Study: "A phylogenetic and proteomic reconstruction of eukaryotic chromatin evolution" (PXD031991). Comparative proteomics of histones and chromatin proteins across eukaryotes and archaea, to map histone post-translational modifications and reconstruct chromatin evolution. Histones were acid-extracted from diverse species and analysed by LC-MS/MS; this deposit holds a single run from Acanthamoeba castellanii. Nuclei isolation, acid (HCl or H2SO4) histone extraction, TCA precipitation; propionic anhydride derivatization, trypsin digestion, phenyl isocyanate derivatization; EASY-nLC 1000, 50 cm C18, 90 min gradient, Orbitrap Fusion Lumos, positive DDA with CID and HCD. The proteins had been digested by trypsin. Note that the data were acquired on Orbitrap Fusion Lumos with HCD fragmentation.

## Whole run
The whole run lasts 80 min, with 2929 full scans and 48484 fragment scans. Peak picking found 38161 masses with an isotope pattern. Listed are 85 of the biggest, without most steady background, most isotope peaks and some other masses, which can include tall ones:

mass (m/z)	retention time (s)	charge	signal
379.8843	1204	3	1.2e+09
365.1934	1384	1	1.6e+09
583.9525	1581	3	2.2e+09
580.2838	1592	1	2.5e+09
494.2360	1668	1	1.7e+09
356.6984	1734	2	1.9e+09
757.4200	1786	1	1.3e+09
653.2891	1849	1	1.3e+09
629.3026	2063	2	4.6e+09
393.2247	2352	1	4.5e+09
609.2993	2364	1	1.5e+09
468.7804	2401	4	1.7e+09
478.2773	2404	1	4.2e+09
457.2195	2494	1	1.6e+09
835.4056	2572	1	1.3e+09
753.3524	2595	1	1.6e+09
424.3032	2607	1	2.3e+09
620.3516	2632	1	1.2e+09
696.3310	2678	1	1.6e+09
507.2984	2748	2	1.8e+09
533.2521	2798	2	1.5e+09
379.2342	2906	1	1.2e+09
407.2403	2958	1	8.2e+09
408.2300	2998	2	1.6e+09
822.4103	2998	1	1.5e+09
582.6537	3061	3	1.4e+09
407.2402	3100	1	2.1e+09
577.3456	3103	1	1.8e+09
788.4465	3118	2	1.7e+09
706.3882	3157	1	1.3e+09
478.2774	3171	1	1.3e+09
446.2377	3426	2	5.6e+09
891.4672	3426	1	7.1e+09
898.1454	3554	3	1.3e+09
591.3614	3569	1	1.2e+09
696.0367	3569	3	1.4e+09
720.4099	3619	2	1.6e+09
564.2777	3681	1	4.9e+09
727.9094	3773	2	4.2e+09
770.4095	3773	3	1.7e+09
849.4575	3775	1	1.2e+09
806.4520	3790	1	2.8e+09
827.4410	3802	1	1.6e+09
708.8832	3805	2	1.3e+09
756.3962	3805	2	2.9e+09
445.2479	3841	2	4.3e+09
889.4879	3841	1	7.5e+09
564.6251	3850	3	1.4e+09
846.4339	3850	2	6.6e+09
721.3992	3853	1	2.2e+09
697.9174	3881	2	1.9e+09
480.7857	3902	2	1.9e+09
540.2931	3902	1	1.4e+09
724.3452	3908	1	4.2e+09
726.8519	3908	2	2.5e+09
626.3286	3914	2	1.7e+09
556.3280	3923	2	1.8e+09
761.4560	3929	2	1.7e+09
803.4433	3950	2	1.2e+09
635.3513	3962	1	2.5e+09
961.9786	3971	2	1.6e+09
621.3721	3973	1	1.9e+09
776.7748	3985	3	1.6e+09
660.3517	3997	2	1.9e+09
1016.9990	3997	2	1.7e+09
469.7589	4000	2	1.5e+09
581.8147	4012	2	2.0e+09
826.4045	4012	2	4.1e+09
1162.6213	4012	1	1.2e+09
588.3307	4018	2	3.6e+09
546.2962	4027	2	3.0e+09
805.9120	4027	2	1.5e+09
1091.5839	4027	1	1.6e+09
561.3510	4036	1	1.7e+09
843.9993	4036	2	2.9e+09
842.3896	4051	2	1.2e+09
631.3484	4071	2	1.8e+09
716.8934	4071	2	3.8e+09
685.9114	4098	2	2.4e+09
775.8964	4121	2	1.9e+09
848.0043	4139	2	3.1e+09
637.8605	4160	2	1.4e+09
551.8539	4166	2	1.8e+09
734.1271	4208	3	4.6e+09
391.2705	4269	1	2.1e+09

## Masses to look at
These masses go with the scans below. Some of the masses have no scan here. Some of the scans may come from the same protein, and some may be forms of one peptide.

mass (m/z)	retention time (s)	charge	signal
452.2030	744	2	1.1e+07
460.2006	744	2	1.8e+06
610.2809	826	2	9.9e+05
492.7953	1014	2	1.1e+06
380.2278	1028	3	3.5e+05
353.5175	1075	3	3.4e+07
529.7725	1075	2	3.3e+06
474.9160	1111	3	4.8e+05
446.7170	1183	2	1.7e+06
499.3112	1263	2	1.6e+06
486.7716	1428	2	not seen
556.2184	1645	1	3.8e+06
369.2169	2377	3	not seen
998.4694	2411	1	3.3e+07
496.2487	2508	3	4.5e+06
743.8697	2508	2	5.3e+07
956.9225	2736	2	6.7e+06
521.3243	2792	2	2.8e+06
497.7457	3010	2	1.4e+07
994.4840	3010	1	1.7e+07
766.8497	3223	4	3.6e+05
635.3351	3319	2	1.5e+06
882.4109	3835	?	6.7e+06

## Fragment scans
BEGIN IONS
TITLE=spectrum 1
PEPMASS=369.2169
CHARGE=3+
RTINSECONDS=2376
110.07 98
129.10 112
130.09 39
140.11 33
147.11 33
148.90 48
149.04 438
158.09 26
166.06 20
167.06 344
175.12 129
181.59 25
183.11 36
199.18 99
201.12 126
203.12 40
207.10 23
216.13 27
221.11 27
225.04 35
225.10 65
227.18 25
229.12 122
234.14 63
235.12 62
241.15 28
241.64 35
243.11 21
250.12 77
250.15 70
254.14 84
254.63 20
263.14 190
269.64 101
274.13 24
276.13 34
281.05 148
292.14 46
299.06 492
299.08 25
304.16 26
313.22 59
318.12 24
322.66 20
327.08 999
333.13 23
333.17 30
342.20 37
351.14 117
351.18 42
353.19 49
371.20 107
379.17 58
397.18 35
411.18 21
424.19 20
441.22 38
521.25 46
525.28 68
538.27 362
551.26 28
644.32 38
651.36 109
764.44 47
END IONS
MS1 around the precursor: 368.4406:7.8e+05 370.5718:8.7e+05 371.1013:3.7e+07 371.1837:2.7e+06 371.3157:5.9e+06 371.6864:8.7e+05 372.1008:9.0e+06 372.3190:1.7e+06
Annotation: 175.12 (y1+) | 304.16 (y2+) | 441.22 (y3+) | 221.11 (y3++) | 538.27 (y4+) | 269.64 (y4++) | 651.36 (y5+) | 764.44 (y6+) | 229.12 (b2+) | 342.20 (b3+) | 158.09 (y1-NH3+) | 424.19 (y3-NH3+) | 521.25 (y4-NH3+) | 201.12 (a2+) | 110.07 (imm. H)
Proposed sequence: LDLIIPHER
Estimated probability: 98%
Not ruled out: none found
From: Nitrogen regulatory protein P-II (NVIE_014570, A0A060HJJ5, Nitrososphaera viennensis)

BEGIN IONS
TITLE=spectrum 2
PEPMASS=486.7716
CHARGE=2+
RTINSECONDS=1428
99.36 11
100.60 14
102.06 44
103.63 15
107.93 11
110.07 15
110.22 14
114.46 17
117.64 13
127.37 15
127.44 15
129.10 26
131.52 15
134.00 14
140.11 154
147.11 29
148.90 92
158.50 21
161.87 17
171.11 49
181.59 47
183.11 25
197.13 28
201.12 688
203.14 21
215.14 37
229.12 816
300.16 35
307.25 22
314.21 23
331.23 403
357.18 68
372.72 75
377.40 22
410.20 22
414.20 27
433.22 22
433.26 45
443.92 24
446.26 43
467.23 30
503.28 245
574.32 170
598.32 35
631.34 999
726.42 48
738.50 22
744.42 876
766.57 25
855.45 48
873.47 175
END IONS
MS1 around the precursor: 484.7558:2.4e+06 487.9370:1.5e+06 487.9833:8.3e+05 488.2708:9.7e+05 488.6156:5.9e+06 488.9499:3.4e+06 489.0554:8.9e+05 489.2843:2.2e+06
Annotation: 147.11 (y1+) | 331.23 (y2+) | 446.26 (y3+) | 503.28 (y4+) | 574.32 (y5+) | 631.34 (y6+) | 744.42 (y7+) | 372.72 (y7++) | 873.47 (y8+) | 229.12 (b2+) | 129.10 (y1-H2O+) | 726.42 (y7-H2O+) | 855.45 (y8-H2O+) | 201.12 (a2+) | 314.21 (a3+) | 171.11 (internal IG) | 300.16 (internal DK(prop)) | 357.18 (internal GDK(prop)) | 102.06 (imm. E)
Proposed sequence: VEIGAGDK(prop)K
Estimated probability: 85%
Not ruled out: VEIGAGDKK(prop) 5%
From: Uncharacterized protein (NVIE_1457, A0A060HQ44, Nitrososphaera viennensis)

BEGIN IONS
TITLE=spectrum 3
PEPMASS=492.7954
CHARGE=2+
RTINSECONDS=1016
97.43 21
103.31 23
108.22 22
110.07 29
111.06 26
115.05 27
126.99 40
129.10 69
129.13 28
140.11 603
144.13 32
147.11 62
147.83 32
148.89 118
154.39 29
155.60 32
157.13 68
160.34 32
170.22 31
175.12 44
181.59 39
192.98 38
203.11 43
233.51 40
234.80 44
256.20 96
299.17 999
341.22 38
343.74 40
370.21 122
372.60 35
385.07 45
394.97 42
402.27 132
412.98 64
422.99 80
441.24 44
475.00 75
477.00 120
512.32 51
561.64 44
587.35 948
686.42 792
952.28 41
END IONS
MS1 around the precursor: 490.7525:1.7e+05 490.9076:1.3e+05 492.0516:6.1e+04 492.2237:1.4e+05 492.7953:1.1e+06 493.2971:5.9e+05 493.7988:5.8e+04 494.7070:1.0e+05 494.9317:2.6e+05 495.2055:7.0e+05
Annotation: 147.11 (y1+) | 402.27 (y3+) | 587.35 (y5+) | 686.42 (y6+) | 115.05 (b2+) | 299.17 (b3+) | 129.10 (y1-H2O+) | 512.32 (y4-H2O+) | 341.22 (internal GK(prop)V) | 370.21 (internal GQK(prop)) | 441.24 (internal GQK(prop)A)
Proposed sequence: GGK(prop)VGQK(prop)AK
Estimated probability: 90%
Not ruled out: none found
From: Deoxyribonuclease/rho motif-related TRAM domain containing protein (NVIE_003620, A0A060HCU3, Nitrososphaera viennensis)

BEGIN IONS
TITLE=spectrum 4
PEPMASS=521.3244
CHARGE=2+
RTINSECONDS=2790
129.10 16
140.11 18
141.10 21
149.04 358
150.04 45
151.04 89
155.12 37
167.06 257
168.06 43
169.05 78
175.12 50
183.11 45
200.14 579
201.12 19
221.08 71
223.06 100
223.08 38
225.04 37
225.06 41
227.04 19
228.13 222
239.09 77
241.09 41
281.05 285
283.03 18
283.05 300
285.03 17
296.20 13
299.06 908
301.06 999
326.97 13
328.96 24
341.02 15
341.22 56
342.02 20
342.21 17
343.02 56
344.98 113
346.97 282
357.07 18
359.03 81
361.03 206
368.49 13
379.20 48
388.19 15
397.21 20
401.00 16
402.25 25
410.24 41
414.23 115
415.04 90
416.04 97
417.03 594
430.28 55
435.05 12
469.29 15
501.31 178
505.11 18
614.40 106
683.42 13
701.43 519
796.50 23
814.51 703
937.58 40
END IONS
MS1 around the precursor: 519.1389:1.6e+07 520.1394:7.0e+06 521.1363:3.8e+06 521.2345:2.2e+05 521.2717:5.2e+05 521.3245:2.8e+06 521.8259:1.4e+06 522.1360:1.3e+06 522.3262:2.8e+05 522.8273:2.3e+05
Annotation: 175.12 (y1+) | 430.28 (y3+) | 501.31 (y4+) | 614.40 (y5+) | 701.43 (y6+) | 814.51 (y7+) | 228.13 (b2+) | 341.22 (b3+) | 342.21 (y2-NH3+) | 796.50 (y7-H2O+) | 410.24 (b4-H2O+) | 200.14 (a2+)
Proposed sequence: NILSIAAK(prop)R
Estimated probability: 85%
Not ruled out: none found
From: Heat-shock protein Hsp21 (hsp21, A0A060HNM8, Nitrososphaera viennensis)

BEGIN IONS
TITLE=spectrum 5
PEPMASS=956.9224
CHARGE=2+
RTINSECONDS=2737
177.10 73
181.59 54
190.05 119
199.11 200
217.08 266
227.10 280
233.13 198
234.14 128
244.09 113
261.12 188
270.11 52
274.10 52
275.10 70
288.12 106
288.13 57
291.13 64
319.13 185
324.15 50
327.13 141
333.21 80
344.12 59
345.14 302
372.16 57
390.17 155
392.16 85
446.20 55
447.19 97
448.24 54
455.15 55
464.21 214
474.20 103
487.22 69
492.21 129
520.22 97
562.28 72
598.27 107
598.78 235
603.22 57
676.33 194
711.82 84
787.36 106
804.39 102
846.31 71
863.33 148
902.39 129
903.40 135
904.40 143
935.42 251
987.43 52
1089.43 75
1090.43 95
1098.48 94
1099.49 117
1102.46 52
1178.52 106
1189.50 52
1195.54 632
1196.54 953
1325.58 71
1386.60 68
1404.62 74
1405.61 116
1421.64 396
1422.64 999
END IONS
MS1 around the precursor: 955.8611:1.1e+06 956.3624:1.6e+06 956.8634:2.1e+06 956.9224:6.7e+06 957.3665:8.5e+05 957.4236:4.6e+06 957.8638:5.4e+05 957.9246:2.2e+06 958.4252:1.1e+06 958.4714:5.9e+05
Annotation: 234.14 (y2+) | 333.21 (y3+) | 448.24 (y4+) | 562.28 (y5+) | 676.33 (y6+) | 804.39 (y7+) | 935.42 (y8+) | 1098.48 (y9+) | 1195.54 (y10+) | 598.27 (y10++) | 1421.64 (y12+) | 217.08 (b2+) | 288.12 (b3+) | 345.14 (b4+) | 492.21 (b5+) | 787.36 (y7-NH3+) | 1178.52 (y10-NH3+) | 1404.62 (y12-NH3+) | 270.11 (b3-H2O+) | 327.13 (b4-H2O+) | 474.20 (b5-H2O+) | 464.21 (a5+) | 244.09 (internal DAG) | 324.15 (internal PEP) | 344.12 (internal NND) | 372.16 (internal EPY-H2O) | 390.17 (internal EPY) | 392.16 (internal PYM) | 487.22 (internal PEPY) | 520.22 (internal PYMQ) | 1099.49 (y9+ 13C) | 1405.61 (y12-NH3+ 13C)
Proposed sequence: TDAGFPEPYMQNNDVSK
Estimated probability: 99%
Not ruled out: none found
From: Uncharacterized protein (NVIE_1457, A0A060HQ44, Nitrososphaera viennensis)

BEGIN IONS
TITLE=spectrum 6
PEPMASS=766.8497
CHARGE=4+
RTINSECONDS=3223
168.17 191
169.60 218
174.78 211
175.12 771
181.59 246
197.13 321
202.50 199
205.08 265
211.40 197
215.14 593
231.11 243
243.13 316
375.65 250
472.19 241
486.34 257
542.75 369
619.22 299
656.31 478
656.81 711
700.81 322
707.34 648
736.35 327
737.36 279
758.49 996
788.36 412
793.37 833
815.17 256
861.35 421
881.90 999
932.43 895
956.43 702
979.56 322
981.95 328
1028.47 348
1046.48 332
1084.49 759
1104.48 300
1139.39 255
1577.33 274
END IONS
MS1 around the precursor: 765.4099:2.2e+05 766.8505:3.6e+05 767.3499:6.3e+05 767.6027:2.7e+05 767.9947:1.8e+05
Annotation: 175.12 (y1+) | 736.35 (y6+) | 793.37 (y7+) | 956.43 (y8+) | 1084.49 (y10+) | 542.75 (y10++) | 656.31 (y13++) | 788.36 (y15++) | 243.13 (b2+) | 861.35 (b8+) | 215.14 (a2+) | 656.81 (y13++ 13C)
Proposed sequence: EISDSDDVLEVTGEYTGGIGAYGASHEHR
Estimated probability: 90%
Not ruled out: none found
From: Carboxypeptidase regulatory-like domain-containing protein (NVIE_014210, A0A060HQ32, Nitrososphaera viennensis)

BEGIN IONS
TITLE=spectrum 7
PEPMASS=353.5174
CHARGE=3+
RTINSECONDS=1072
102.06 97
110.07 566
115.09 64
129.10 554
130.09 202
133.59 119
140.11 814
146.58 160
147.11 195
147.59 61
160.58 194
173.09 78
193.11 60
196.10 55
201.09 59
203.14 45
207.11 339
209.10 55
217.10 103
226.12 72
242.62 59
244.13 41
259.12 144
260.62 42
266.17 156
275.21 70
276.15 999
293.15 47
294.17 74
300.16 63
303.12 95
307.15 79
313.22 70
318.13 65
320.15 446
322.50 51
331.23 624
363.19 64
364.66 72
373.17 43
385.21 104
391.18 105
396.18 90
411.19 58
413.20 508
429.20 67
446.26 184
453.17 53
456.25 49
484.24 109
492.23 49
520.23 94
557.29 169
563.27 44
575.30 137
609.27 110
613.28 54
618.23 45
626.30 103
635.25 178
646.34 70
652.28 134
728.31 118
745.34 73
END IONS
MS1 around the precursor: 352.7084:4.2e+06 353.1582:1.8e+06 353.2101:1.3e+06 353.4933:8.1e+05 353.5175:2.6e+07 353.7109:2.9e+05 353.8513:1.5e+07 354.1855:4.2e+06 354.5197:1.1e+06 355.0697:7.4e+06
Annotation: 147.11 (y1+) | 331.23 (y3+) | 446.26 (y4+) | 575.30 (y5+) | 646.34 (y6+) | 413.20 (b4+) | 484.24 (b5+) | 613.28 (b6+) | 728.31 (b7+) | 129.10 (y1-H2O+) | 130.09 (y1-NH3+) | 313.22 (y3-H2O+) | 557.29 (y5-H2O+) | 385.21 (a4+) | 456.25 (a5+) | 300.16 (internal DAL) | 429.20 (internal EDAL) | 102.06 (imm. E)
Proposed sequence: IPDSAEDALK
Estimated probability: 98%
Not ruled out: none found
From: ABC1 atypical kinase-like domain-containing protein (GTHE00462_LOCUS4471, A0A7S4JBT6, Guillardia theta)

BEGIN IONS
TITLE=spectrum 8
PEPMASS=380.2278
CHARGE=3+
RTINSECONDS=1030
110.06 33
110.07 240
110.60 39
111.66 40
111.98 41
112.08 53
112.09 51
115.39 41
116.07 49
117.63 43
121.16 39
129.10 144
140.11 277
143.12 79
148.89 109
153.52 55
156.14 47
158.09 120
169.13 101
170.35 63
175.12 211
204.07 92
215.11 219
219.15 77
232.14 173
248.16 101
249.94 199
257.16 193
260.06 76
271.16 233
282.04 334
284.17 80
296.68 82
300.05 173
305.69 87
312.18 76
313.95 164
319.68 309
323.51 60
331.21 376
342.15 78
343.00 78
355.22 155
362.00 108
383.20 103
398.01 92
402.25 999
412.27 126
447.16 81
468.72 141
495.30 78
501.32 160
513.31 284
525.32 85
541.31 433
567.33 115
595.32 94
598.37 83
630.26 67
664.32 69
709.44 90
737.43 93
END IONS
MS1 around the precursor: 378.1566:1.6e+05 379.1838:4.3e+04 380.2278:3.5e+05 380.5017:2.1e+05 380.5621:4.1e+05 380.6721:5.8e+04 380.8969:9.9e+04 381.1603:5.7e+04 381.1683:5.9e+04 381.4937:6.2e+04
Annotation: 175.12 (y1+) | 232.14 (y2+) | 331.21 (y3+) | 402.25 (y4+) | 501.32 (y5+) | 598.37 (y6+) | 412.27 (b3+) | 541.31 (b4+) | 271.16 (b4++) | 319.68 (b5++) | 737.43 (b6+) | 158.09 (y1-NH3+) | 215.11 (y2-NH3+) | 525.32 (y9-H2O++) | 513.31 (a4+) | 709.44 (a6+) | 383.20 (internal REP) | 567.33 (internal K(prop)REP) | 112.09 (imm. R-NH3)
Proposed sequence: AK(prop)REPVAVGR
Estimated probability: 90%
Not ruled out: none found
From: Nitrogen regulatory protein P-II (NVIE_014570, A0A060HJJ5, Nitrososphaera viennensis)

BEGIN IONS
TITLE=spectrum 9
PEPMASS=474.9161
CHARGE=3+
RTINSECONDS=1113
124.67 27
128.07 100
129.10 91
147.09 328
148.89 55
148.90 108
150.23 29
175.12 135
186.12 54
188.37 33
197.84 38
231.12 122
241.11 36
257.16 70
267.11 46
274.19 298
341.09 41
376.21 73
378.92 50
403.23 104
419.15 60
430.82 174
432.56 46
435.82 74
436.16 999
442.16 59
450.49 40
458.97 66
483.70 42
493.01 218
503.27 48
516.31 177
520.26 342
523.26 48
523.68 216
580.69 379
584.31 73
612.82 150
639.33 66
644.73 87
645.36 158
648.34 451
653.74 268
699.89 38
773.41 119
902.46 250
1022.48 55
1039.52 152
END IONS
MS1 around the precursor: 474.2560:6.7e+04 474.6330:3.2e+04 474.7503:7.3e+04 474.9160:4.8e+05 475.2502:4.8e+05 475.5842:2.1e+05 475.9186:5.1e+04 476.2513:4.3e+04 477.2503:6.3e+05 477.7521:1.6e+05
Annotation: 175.12 (y1+) | 274.19 (y2+) | 403.23 (y3+) | 516.31 (y4+) | 645.36 (y5+) | 773.41 (y6+) | 902.46 (y7+) | 1039.52 (y8+) | 520.26 (y8++) | 257.16 (y2-NH3+) | 503.27 (b5-H2O+)
Proposed sequence: (ac)-AAGK(me)HEQEIEVR
Estimated probability: 99%
Not ruled out: none found
From: Ornithine cyclodeaminase (NVIE_014030, A0A060HJE4, Nitrososphaera viennensis)

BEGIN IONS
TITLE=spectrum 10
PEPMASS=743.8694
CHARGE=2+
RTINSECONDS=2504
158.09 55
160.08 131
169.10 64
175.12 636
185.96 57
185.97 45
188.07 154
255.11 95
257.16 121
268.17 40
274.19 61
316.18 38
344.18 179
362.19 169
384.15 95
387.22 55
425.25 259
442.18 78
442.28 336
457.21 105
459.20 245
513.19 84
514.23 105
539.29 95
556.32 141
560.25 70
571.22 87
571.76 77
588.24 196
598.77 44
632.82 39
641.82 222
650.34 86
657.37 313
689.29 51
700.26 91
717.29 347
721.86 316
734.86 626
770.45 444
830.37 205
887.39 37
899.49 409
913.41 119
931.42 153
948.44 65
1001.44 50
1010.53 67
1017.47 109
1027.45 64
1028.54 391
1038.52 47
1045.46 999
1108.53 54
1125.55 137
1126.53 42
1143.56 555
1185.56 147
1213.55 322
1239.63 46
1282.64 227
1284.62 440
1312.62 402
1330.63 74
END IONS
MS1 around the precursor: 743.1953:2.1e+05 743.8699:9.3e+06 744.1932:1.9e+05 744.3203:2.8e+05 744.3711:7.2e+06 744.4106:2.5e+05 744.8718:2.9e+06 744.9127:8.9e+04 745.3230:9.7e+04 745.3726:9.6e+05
Annotation: 175.12 (y1+) | 274.19 (y2+) | 442.28 (y4+) | 556.32 (y5+) | 657.37 (y6+) | 770.45 (y7+) | 899.49 (y8+) | 1028.54 (y9+) | 1143.56 (y10+) | 344.18 (b2+) | 459.20 (b3+) | 588.24 (b4+) | 717.29 (b5+) | 830.37 (b6+) | 931.42 (b7+) | 1045.46 (b8+) | 571.76 (b9++) | 1213.55 (b10+) | 1312.62 (b11+) | 158.09 (y1-NH3+) | 257.16 (y2-NH3+) | 425.25 (y4-NH3+) | 539.29 (y5-NH3+) | 1010.53 (y9-H2O+) | 1125.55 (y10-H2O+) | 1126.53 (y10-NH3+) | 442.18 (b3-NH3+) | 571.22 (b4-NH3+) | 700.26 (b5-NH3+) | 913.41 (b7-H2O+) | 457.21 (b7-H2O++) | 1027.45 (b8-H2O+) | 514.23 (b8-H2O++) | 598.77 (b10-NH3++) | 316.18 (a2+) | 560.25 (a4+) | 689.29 (a5+) | 1017.47 (a8+) | 1185.56 (a10+) | 1284.62 (a11+) | 734.86 (precursor-H2O++) | 169.10 (internal PA) | 268.17 (internal PAV)
Proposed sequence: (ac)-MR(me)DEELTNPAVR
Estimated probability: 99%
Not ruled out: none found
From: SnoaL-like domain-containing protein (NVIE_011270, A0A060HIK6, Nitrososphaera viennensis)

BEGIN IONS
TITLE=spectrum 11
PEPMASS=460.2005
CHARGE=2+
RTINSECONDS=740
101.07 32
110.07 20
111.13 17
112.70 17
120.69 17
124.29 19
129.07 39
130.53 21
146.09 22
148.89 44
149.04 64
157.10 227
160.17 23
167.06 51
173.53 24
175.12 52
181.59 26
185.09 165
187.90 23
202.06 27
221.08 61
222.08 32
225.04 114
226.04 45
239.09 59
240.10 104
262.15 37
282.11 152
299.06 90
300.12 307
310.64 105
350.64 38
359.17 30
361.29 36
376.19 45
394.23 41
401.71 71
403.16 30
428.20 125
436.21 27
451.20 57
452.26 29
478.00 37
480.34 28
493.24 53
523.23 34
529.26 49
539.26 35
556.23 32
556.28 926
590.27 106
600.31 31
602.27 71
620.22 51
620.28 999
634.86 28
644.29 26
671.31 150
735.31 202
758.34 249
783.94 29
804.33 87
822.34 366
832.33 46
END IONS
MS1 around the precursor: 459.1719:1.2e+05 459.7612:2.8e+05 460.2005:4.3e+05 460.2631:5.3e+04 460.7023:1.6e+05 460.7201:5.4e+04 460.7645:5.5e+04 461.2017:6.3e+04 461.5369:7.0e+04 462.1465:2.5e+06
Annotation: 175.12 (y1+) | 262.15 (y2+) | 376.19 (y3+) | 523.23 (y4+) | 620.28 (y5+) | 310.64 (y5++) | 735.31 (y6+) | 822.34 (y7+) | 185.09 (b2+) | 300.12 (b3+) | 359.17 (y3-NH3+) | 556.28 (y5-CH4SO+) | 602.27 (y5-H2O+) | 671.31 (y6-CH4SO+) | 758.34 (y7-CH4SO+) | 804.33 (y7-H2O+) | 403.16 (y7-NH3++) | 282.11 (b3-H2O+) | 157.10 (a2+) | 428.20 (precursor-CH4SO++) | 451.20 (precursor-H2O++)
Proposed sequence: PSDPM(ox)NSR
Estimated probability: 99%
Not ruled out: none found
From: Uncharacterized protein (NVIE_1457, A0A060HQ44, Nitrososphaera viennensis)

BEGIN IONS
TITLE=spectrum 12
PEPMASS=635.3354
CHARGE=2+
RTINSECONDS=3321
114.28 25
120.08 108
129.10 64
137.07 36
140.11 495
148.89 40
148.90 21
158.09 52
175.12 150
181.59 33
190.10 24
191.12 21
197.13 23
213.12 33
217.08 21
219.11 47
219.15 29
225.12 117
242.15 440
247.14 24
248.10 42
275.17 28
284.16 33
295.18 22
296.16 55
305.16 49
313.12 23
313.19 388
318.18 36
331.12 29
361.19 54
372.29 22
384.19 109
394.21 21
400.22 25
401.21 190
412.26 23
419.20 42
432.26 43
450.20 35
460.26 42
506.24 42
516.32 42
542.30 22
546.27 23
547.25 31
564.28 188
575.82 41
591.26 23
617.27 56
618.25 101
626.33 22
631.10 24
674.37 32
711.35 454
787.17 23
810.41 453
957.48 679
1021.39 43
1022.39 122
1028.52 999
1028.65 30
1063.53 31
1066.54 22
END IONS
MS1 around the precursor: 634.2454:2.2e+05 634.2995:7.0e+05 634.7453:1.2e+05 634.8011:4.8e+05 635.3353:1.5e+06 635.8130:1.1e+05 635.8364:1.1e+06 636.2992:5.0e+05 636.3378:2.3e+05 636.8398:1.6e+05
Annotation: 175.12 (y1+) | 401.21 (y3+) | 564.28 (y4+) | 711.35 (y5+) | 810.41 (y6+) | 957.48 (y7+) | 1028.52 (y8+) | 242.15 (b2+) | 313.19 (b3+) | 460.26 (b4+) | 158.09 (y1-NH3+) | 384.19 (y3-NH3+) | 546.27 (y4-H2O+) | 547.25 (y4-NH3+) | 225.12 (b2-NH3+) | 295.18 (b3-H2O+) | 296.16 (b3-NH3+) | 542.30 (b5-NH3+) | 432.26 (a4+) | 626.33 (precursor-H2O++) | 191.12 (internal AF-CO) | 219.11 (internal AF) | 219.15 (internal FV-CO) | 247.14 (internal FV) | 318.18 (internal AFV) | 394.21 (internal FVF) | 120.08 (imm. F)
Proposed sequence: GK(prop)AFVFYPER
Estimated probability: 90%
Not ruled out: none found
From: 4Fe-4S ferredoxin iron-sulfur binding domain protein (NVIE_020610, A0A060HLF0, Nitrososphaera viennensis)

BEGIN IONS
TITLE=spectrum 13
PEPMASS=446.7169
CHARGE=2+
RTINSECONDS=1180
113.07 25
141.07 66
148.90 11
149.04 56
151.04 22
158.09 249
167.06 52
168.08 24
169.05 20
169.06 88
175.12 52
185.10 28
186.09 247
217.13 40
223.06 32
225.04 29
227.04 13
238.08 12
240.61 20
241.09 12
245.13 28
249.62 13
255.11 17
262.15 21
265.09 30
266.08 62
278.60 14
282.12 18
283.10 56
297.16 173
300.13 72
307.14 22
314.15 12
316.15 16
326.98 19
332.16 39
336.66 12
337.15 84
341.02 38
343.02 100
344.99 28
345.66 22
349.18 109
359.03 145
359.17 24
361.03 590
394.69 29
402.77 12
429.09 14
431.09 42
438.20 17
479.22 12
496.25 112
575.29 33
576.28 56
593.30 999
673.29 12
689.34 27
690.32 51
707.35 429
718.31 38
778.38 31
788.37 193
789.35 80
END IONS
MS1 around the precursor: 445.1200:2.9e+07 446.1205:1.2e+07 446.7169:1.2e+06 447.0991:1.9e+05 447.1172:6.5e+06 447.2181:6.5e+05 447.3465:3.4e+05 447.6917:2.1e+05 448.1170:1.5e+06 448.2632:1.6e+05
Annotation: 175.12 (y1+) | 262.15 (y2+) | 349.18 (y3+) | 496.25 (y4+) | 593.30 (y5+) | 297.16 (y5++) | 707.35 (y6+) | 778.38 (y7+) | 186.09 (b2+) | 300.13 (b3+) | 718.31 (b7+) | 332.16 (y3-NH3+) | 479.22 (y4-NH3+) | 575.29 (y5-H2O+) | 576.28 (y5-NH3+) | 689.34 (y6-H2O+) | 690.32 (y6-NH3+) | 345.66 (y6-NH3++) | 168.08 (b2-H2O+) | 169.06 (b2-NH3+) | 282.12 (b3-H2O+) | 283.10 (b3-NH3+) | 158.09 (a2+) | 438.20 (precursor-NH3++) | 217.13 (internal PF-CO) | 245.13 (internal PF) | 359.17 (internal NPF)
Proposed sequence: NANPFSSR
Estimated probability: 99%
Not ruled out: none found
From: Uncharacterized protein (NVIE_1166, A0A060HQC7, Nitrososphaera viennensis)

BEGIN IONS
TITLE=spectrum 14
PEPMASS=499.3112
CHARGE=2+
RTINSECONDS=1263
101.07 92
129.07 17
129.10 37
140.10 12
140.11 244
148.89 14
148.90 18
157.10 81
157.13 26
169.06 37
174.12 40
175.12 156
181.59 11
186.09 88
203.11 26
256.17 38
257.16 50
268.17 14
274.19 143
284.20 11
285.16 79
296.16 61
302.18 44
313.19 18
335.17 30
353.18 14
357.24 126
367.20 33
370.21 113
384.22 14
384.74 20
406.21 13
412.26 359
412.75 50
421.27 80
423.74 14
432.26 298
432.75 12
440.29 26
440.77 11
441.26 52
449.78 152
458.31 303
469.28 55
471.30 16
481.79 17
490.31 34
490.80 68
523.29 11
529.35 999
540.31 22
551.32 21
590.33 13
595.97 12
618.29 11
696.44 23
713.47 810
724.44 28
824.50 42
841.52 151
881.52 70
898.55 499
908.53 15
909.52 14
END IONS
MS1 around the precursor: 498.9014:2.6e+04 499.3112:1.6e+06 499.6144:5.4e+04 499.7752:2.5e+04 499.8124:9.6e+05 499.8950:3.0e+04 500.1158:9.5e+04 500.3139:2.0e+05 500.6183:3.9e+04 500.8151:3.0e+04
Annotation: 175.12 (y1+) | 274.19 (y2+) | 458.31 (y3+) | 529.35 (y4+) | 713.47 (y5+) | 357.24 (y5++) | 841.52 (y6+) | 421.27 (y6++) | 898.55 (y7+) | 449.78 (y7++) | 157.10 (b2+) | 285.16 (b3+) | 469.28 (b4+) | 540.31 (b5+) | 724.44 (b6+) | 696.44 (y5-NH3+) | 824.50 (y6-NH3+) | 412.75 (y6-NH3++) | 881.52 (y7-NH3+) | 441.26 (y7-NH3++) | 523.29 (b5-NH3+) | 129.10 (a2+) | 257.16 (a3+) | 490.31 (precursor-H2O++) | 490.80 (precursor-NH3++) | 186.09 (internal GQ) | 256.17 (internal K(prop)A) | 284.20 (internal K(prop)V) | 313.19 (internal QK(prop)) | 370.21 (internal GQK(prop)) | 384.22 (internal QK(prop)A) | 440.29 (internal K(prop)AK(prop)) | 101.07 (imm. Q)
Proposed sequence: VGQK(prop)AK(prop)VR
Estimated probability: 90%
Not ruled out: none found
From: Deoxyribonuclease/rho motif-related TRAM domain containing protein (NVIE_003620, A0A060HCU3, Nitrososphaera viennensis)

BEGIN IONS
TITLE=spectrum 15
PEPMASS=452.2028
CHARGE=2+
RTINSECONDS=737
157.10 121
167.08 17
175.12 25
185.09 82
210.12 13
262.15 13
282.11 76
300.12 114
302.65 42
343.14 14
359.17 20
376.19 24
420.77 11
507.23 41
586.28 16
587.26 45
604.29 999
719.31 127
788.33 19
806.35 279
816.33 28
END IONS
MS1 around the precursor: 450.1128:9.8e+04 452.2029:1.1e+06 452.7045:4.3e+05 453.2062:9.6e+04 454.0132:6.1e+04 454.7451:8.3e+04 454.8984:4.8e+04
Against scan 11, this peptide measures about 16.00 Da lighter. Shared peaks include that scan's b2+, b3+, y1+, y2+ and y3+. Moved by the same mass, divided by the ion's charge: scan 11's y4+ to 507.23, y5+ to 604.29, y5++ to 302.65, y6+ to 719.31, y7+ to 806.35.
Annotation: 175.12 (y1+) | 262.15 (y2+) | 376.19 (y3+) | 507.23 (y4+) | 604.29 (y5+) | 302.65 (y5++) | 719.31 (y6+) | 806.35 (y7+) | 185.09 (b2+) | 300.12 (b3+) | 359.17 (y3-NH3+) | 586.28 (y5-H2O+) | 587.26 (y5-NH3+) | 788.33 (y7-H2O+) | 167.08 (b2-H2O+) | 282.11 (b3-H2O+) | 157.10 (a2+) | 343.14 (internal PMN)
Proposed sequence: PSDPMNSR
Estimated probability: 99%
Not ruled out: none found
From: Uncharacterized protein (NVIE_1457, A0A060HQ44, Nitrososphaera viennensis)

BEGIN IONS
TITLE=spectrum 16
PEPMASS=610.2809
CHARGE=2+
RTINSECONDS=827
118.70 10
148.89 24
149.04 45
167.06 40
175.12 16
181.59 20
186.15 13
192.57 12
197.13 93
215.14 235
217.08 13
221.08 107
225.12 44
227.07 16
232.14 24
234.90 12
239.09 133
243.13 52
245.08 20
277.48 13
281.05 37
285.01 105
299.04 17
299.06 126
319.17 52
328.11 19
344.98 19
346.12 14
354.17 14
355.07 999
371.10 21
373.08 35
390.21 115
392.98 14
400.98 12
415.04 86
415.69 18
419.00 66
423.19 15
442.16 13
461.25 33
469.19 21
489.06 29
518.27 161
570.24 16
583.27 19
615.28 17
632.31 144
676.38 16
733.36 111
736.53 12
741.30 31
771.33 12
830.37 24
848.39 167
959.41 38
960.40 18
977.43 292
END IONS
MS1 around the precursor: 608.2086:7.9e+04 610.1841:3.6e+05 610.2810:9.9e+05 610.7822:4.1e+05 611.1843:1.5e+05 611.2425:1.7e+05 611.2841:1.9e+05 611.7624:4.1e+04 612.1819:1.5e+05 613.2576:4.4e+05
Annotation: 175.12 (y1+) | 232.14 (y2+) | 319.17 (y3+) | 390.21 (y4+) | 461.25 (y5+) | 518.27 (y6+) | 632.31 (y7+) | 733.36 (y8+) | 848.39 (y9+) | 977.43 (y10+) | 243.13 (b2+) | 615.28 (y7-NH3+) | 830.37 (y9-H2O+) | 415.69 (y9-H2O++) | 959.41 (y10-H2O+) | 960.40 (y10-NH3+) | 225.12 (b2-H2O+) | 354.17 (b3-H2O+) | 469.19 (b4-H2O+) | 570.24 (b5-H2O+) | 741.30 (b7-H2O+) | 215.14 (a2+) | 217.08 (internal DT) | 227.07 (internal ED-H2O) | 245.08 (internal ED) | 328.11 (internal EDT-H2O) | 346.12 (internal EDT)
Proposed sequence: EIEDTNGAASGR
Estimated probability: 99%
Not ruled out: none found
From: Carboxypeptidase regulatory-like domain-containing protein (NVIE_014210, A0A060HQ32, Nitrososphaera viennensis)

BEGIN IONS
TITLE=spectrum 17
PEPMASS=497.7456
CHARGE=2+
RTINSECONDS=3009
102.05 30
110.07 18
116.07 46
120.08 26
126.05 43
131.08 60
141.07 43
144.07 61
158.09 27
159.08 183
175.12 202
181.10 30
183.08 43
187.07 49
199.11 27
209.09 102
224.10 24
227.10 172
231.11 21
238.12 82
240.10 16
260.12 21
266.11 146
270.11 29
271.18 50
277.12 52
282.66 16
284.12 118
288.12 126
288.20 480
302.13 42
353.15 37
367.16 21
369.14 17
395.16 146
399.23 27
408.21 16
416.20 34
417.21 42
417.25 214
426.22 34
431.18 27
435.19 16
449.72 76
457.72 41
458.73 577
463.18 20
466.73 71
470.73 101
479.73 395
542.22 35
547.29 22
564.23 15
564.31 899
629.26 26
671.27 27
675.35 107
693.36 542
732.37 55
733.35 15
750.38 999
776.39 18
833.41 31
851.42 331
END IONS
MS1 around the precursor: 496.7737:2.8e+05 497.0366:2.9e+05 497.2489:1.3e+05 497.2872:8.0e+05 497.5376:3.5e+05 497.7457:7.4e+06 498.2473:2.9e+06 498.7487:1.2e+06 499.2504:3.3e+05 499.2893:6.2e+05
Annotation: 175.12 (y1+) | 288.20 (y2+) | 417.25 (y3+) | 564.31 (y4+) | 282.66 (y4++) | 693.36 (y5+) | 750.38 (y6+) | 851.42 (y7+) | 426.22 (y7++) | 144.07 (b1+) | 302.13 (b3+) | 431.18 (b4+) | 158.09 (y1-NH3+) | 271.18 (y2-NH3+) | 399.23 (y3-H2O+) | 547.29 (y4-NH3+) | 675.35 (y5-H2O+) | 732.37 (y6-H2O+) | 733.35 (y6-NH3+) | 833.41 (y7-H2O+) | 417.21 (y7-H2O++) | 227.10 (b2-H2O+) | 284.12 (b3-H2O+) | 116.07 (a1+) | 131.08 (internal TG-CO) | 141.07 (internal TG-H2O) | 159.08 (internal TG) | 187.07 (internal GE) | 270.11 (internal TGE-H2O) | 277.12 (internal EF) | 288.12 (internal TGE) | 435.19 (internal TGEF) | 463.18 (internal GEFE) | 102.05 (imm. E) | 120.08 (imm. F)
Proposed sequence: (ac)-TTGEFEIR
Estimated probability: 99%
Not ruled out: none found
From: Carboxypeptidase regulatory-like domain-containing protein (NVIE_014210, A0A060HQ32, Nitrososphaera viennensis)

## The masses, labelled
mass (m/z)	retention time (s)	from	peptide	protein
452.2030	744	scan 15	PSDPMNSR	Uncharacterized protein (A0A060HQ44)
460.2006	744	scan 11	PSDPM(ox)NSR	Uncharacterized protein (A0A060HQ44)
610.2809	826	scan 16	EIEDTNGAASGR	Carboxypeptidase regulatory-like domain-containing protein (A0A060HQ32)
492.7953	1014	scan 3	GGK(prop)VGQK(prop)AK	Deoxyribonuclease/rho motif-related TRAM domain containing protein (A0A060HCU3)
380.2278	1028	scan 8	AK(prop)REPVAVGR	Nitrogen regulatory protein P-II (A0A060HJJ5)
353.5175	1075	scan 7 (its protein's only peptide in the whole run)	IPDSAEDALK	ABC1 atypical kinase-like domain-containing protein (A0A7S4JBT6) (rests on one peptide)
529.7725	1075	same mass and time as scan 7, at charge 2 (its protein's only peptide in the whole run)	IPDSAEDALK	ABC1 atypical kinase-like domain-containing protein (A0A7S4JBT6) (rests on one peptide)
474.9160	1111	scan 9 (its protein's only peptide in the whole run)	(ac)-AAGK(me)HEQEIEVR	Ornithine cyclodeaminase (A0A060HJE4) (rests on one peptide)
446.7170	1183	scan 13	NANPFSSR	Uncharacterized protein (A0A060HQC7)
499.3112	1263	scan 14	VGQK(prop)AK(prop)VR	Deoxyribonuclease/rho motif-related TRAM domain containing protein (A0A060HCU3)
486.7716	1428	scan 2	VEIGAGDK(prop)K (site uncertain)	Uncharacterized protein (A0A060HQ44)
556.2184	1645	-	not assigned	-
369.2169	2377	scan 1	LDLIIPHER	Nitrogen regulatory protein P-II (A0A060HJJ5)
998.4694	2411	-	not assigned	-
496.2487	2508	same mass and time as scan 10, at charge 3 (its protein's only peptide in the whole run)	(ac)-MR(me)DEELTNPAVR	SnoaL-like domain-containing protein (A0A060HIK6) (rests on one peptide)
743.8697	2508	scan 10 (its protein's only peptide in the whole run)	(ac)-MR(me)DEELTNPAVR	SnoaL-like domain-containing protein (A0A060HIK6) (rests on one peptide)
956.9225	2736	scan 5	TDAGFPEPYMQNNDVSK	Uncharacterized protein (A0A060HQ44)
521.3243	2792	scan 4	NILSIAAK(prop)R	hsp21
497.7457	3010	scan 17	(ac)-TTGEFEIR	Carboxypeptidase regulatory-like domain-containing protein (A0A060HQ32)
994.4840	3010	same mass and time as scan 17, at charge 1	(ac)-TTGEFEIR	Carboxypeptidase regulatory-like domain-containing protein (A0A060HQ32)
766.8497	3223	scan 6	EISDSDDVLEVTGEYTGGIGAYGASHEHR	Carboxypeptidase regulatory-like domain-containing protein (A0A060HQ32)
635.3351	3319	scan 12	GK(prop)AFVFYPER	4Fe-4S ferredoxin iron-sulfur binding domain protein (A0A060HLF0)
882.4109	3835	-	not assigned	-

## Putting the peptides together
- Scans 1 and 8: 2 peptides of Nitrogen regulatory protein P-II (NVIE_014570, A0A060HJJ5, Nitrososphaera viennensis). These scans cover residues 4-12 and 39-48 of its 114 residues.
- Scans 2, 5, 11 and 15: 3 peptides of Uncharacterized protein (NVIE_1457, A0A060HQ44, Nitrososphaera viennensis). These scans cover residues 67-74, 90-98 and 181-197 of its 251 residues.
- Scans 3 and 14: 2 peptides of Deoxyribonuclease/rho motif-related TRAM domain containing protein (NVIE_003620, A0A060HCU3, Nitrososphaera viennensis). These scans cover residues 65-75 of its 137 residues.
- Scans 6, 16 and 17: 3 peptides of Carboxypeptidase regulatory-like domain-containing protein (NVIE_014210, A0A060HQ32, Nitrososphaera viennensis). These scans cover residues 2-9 and 98-138 of its 283 residues.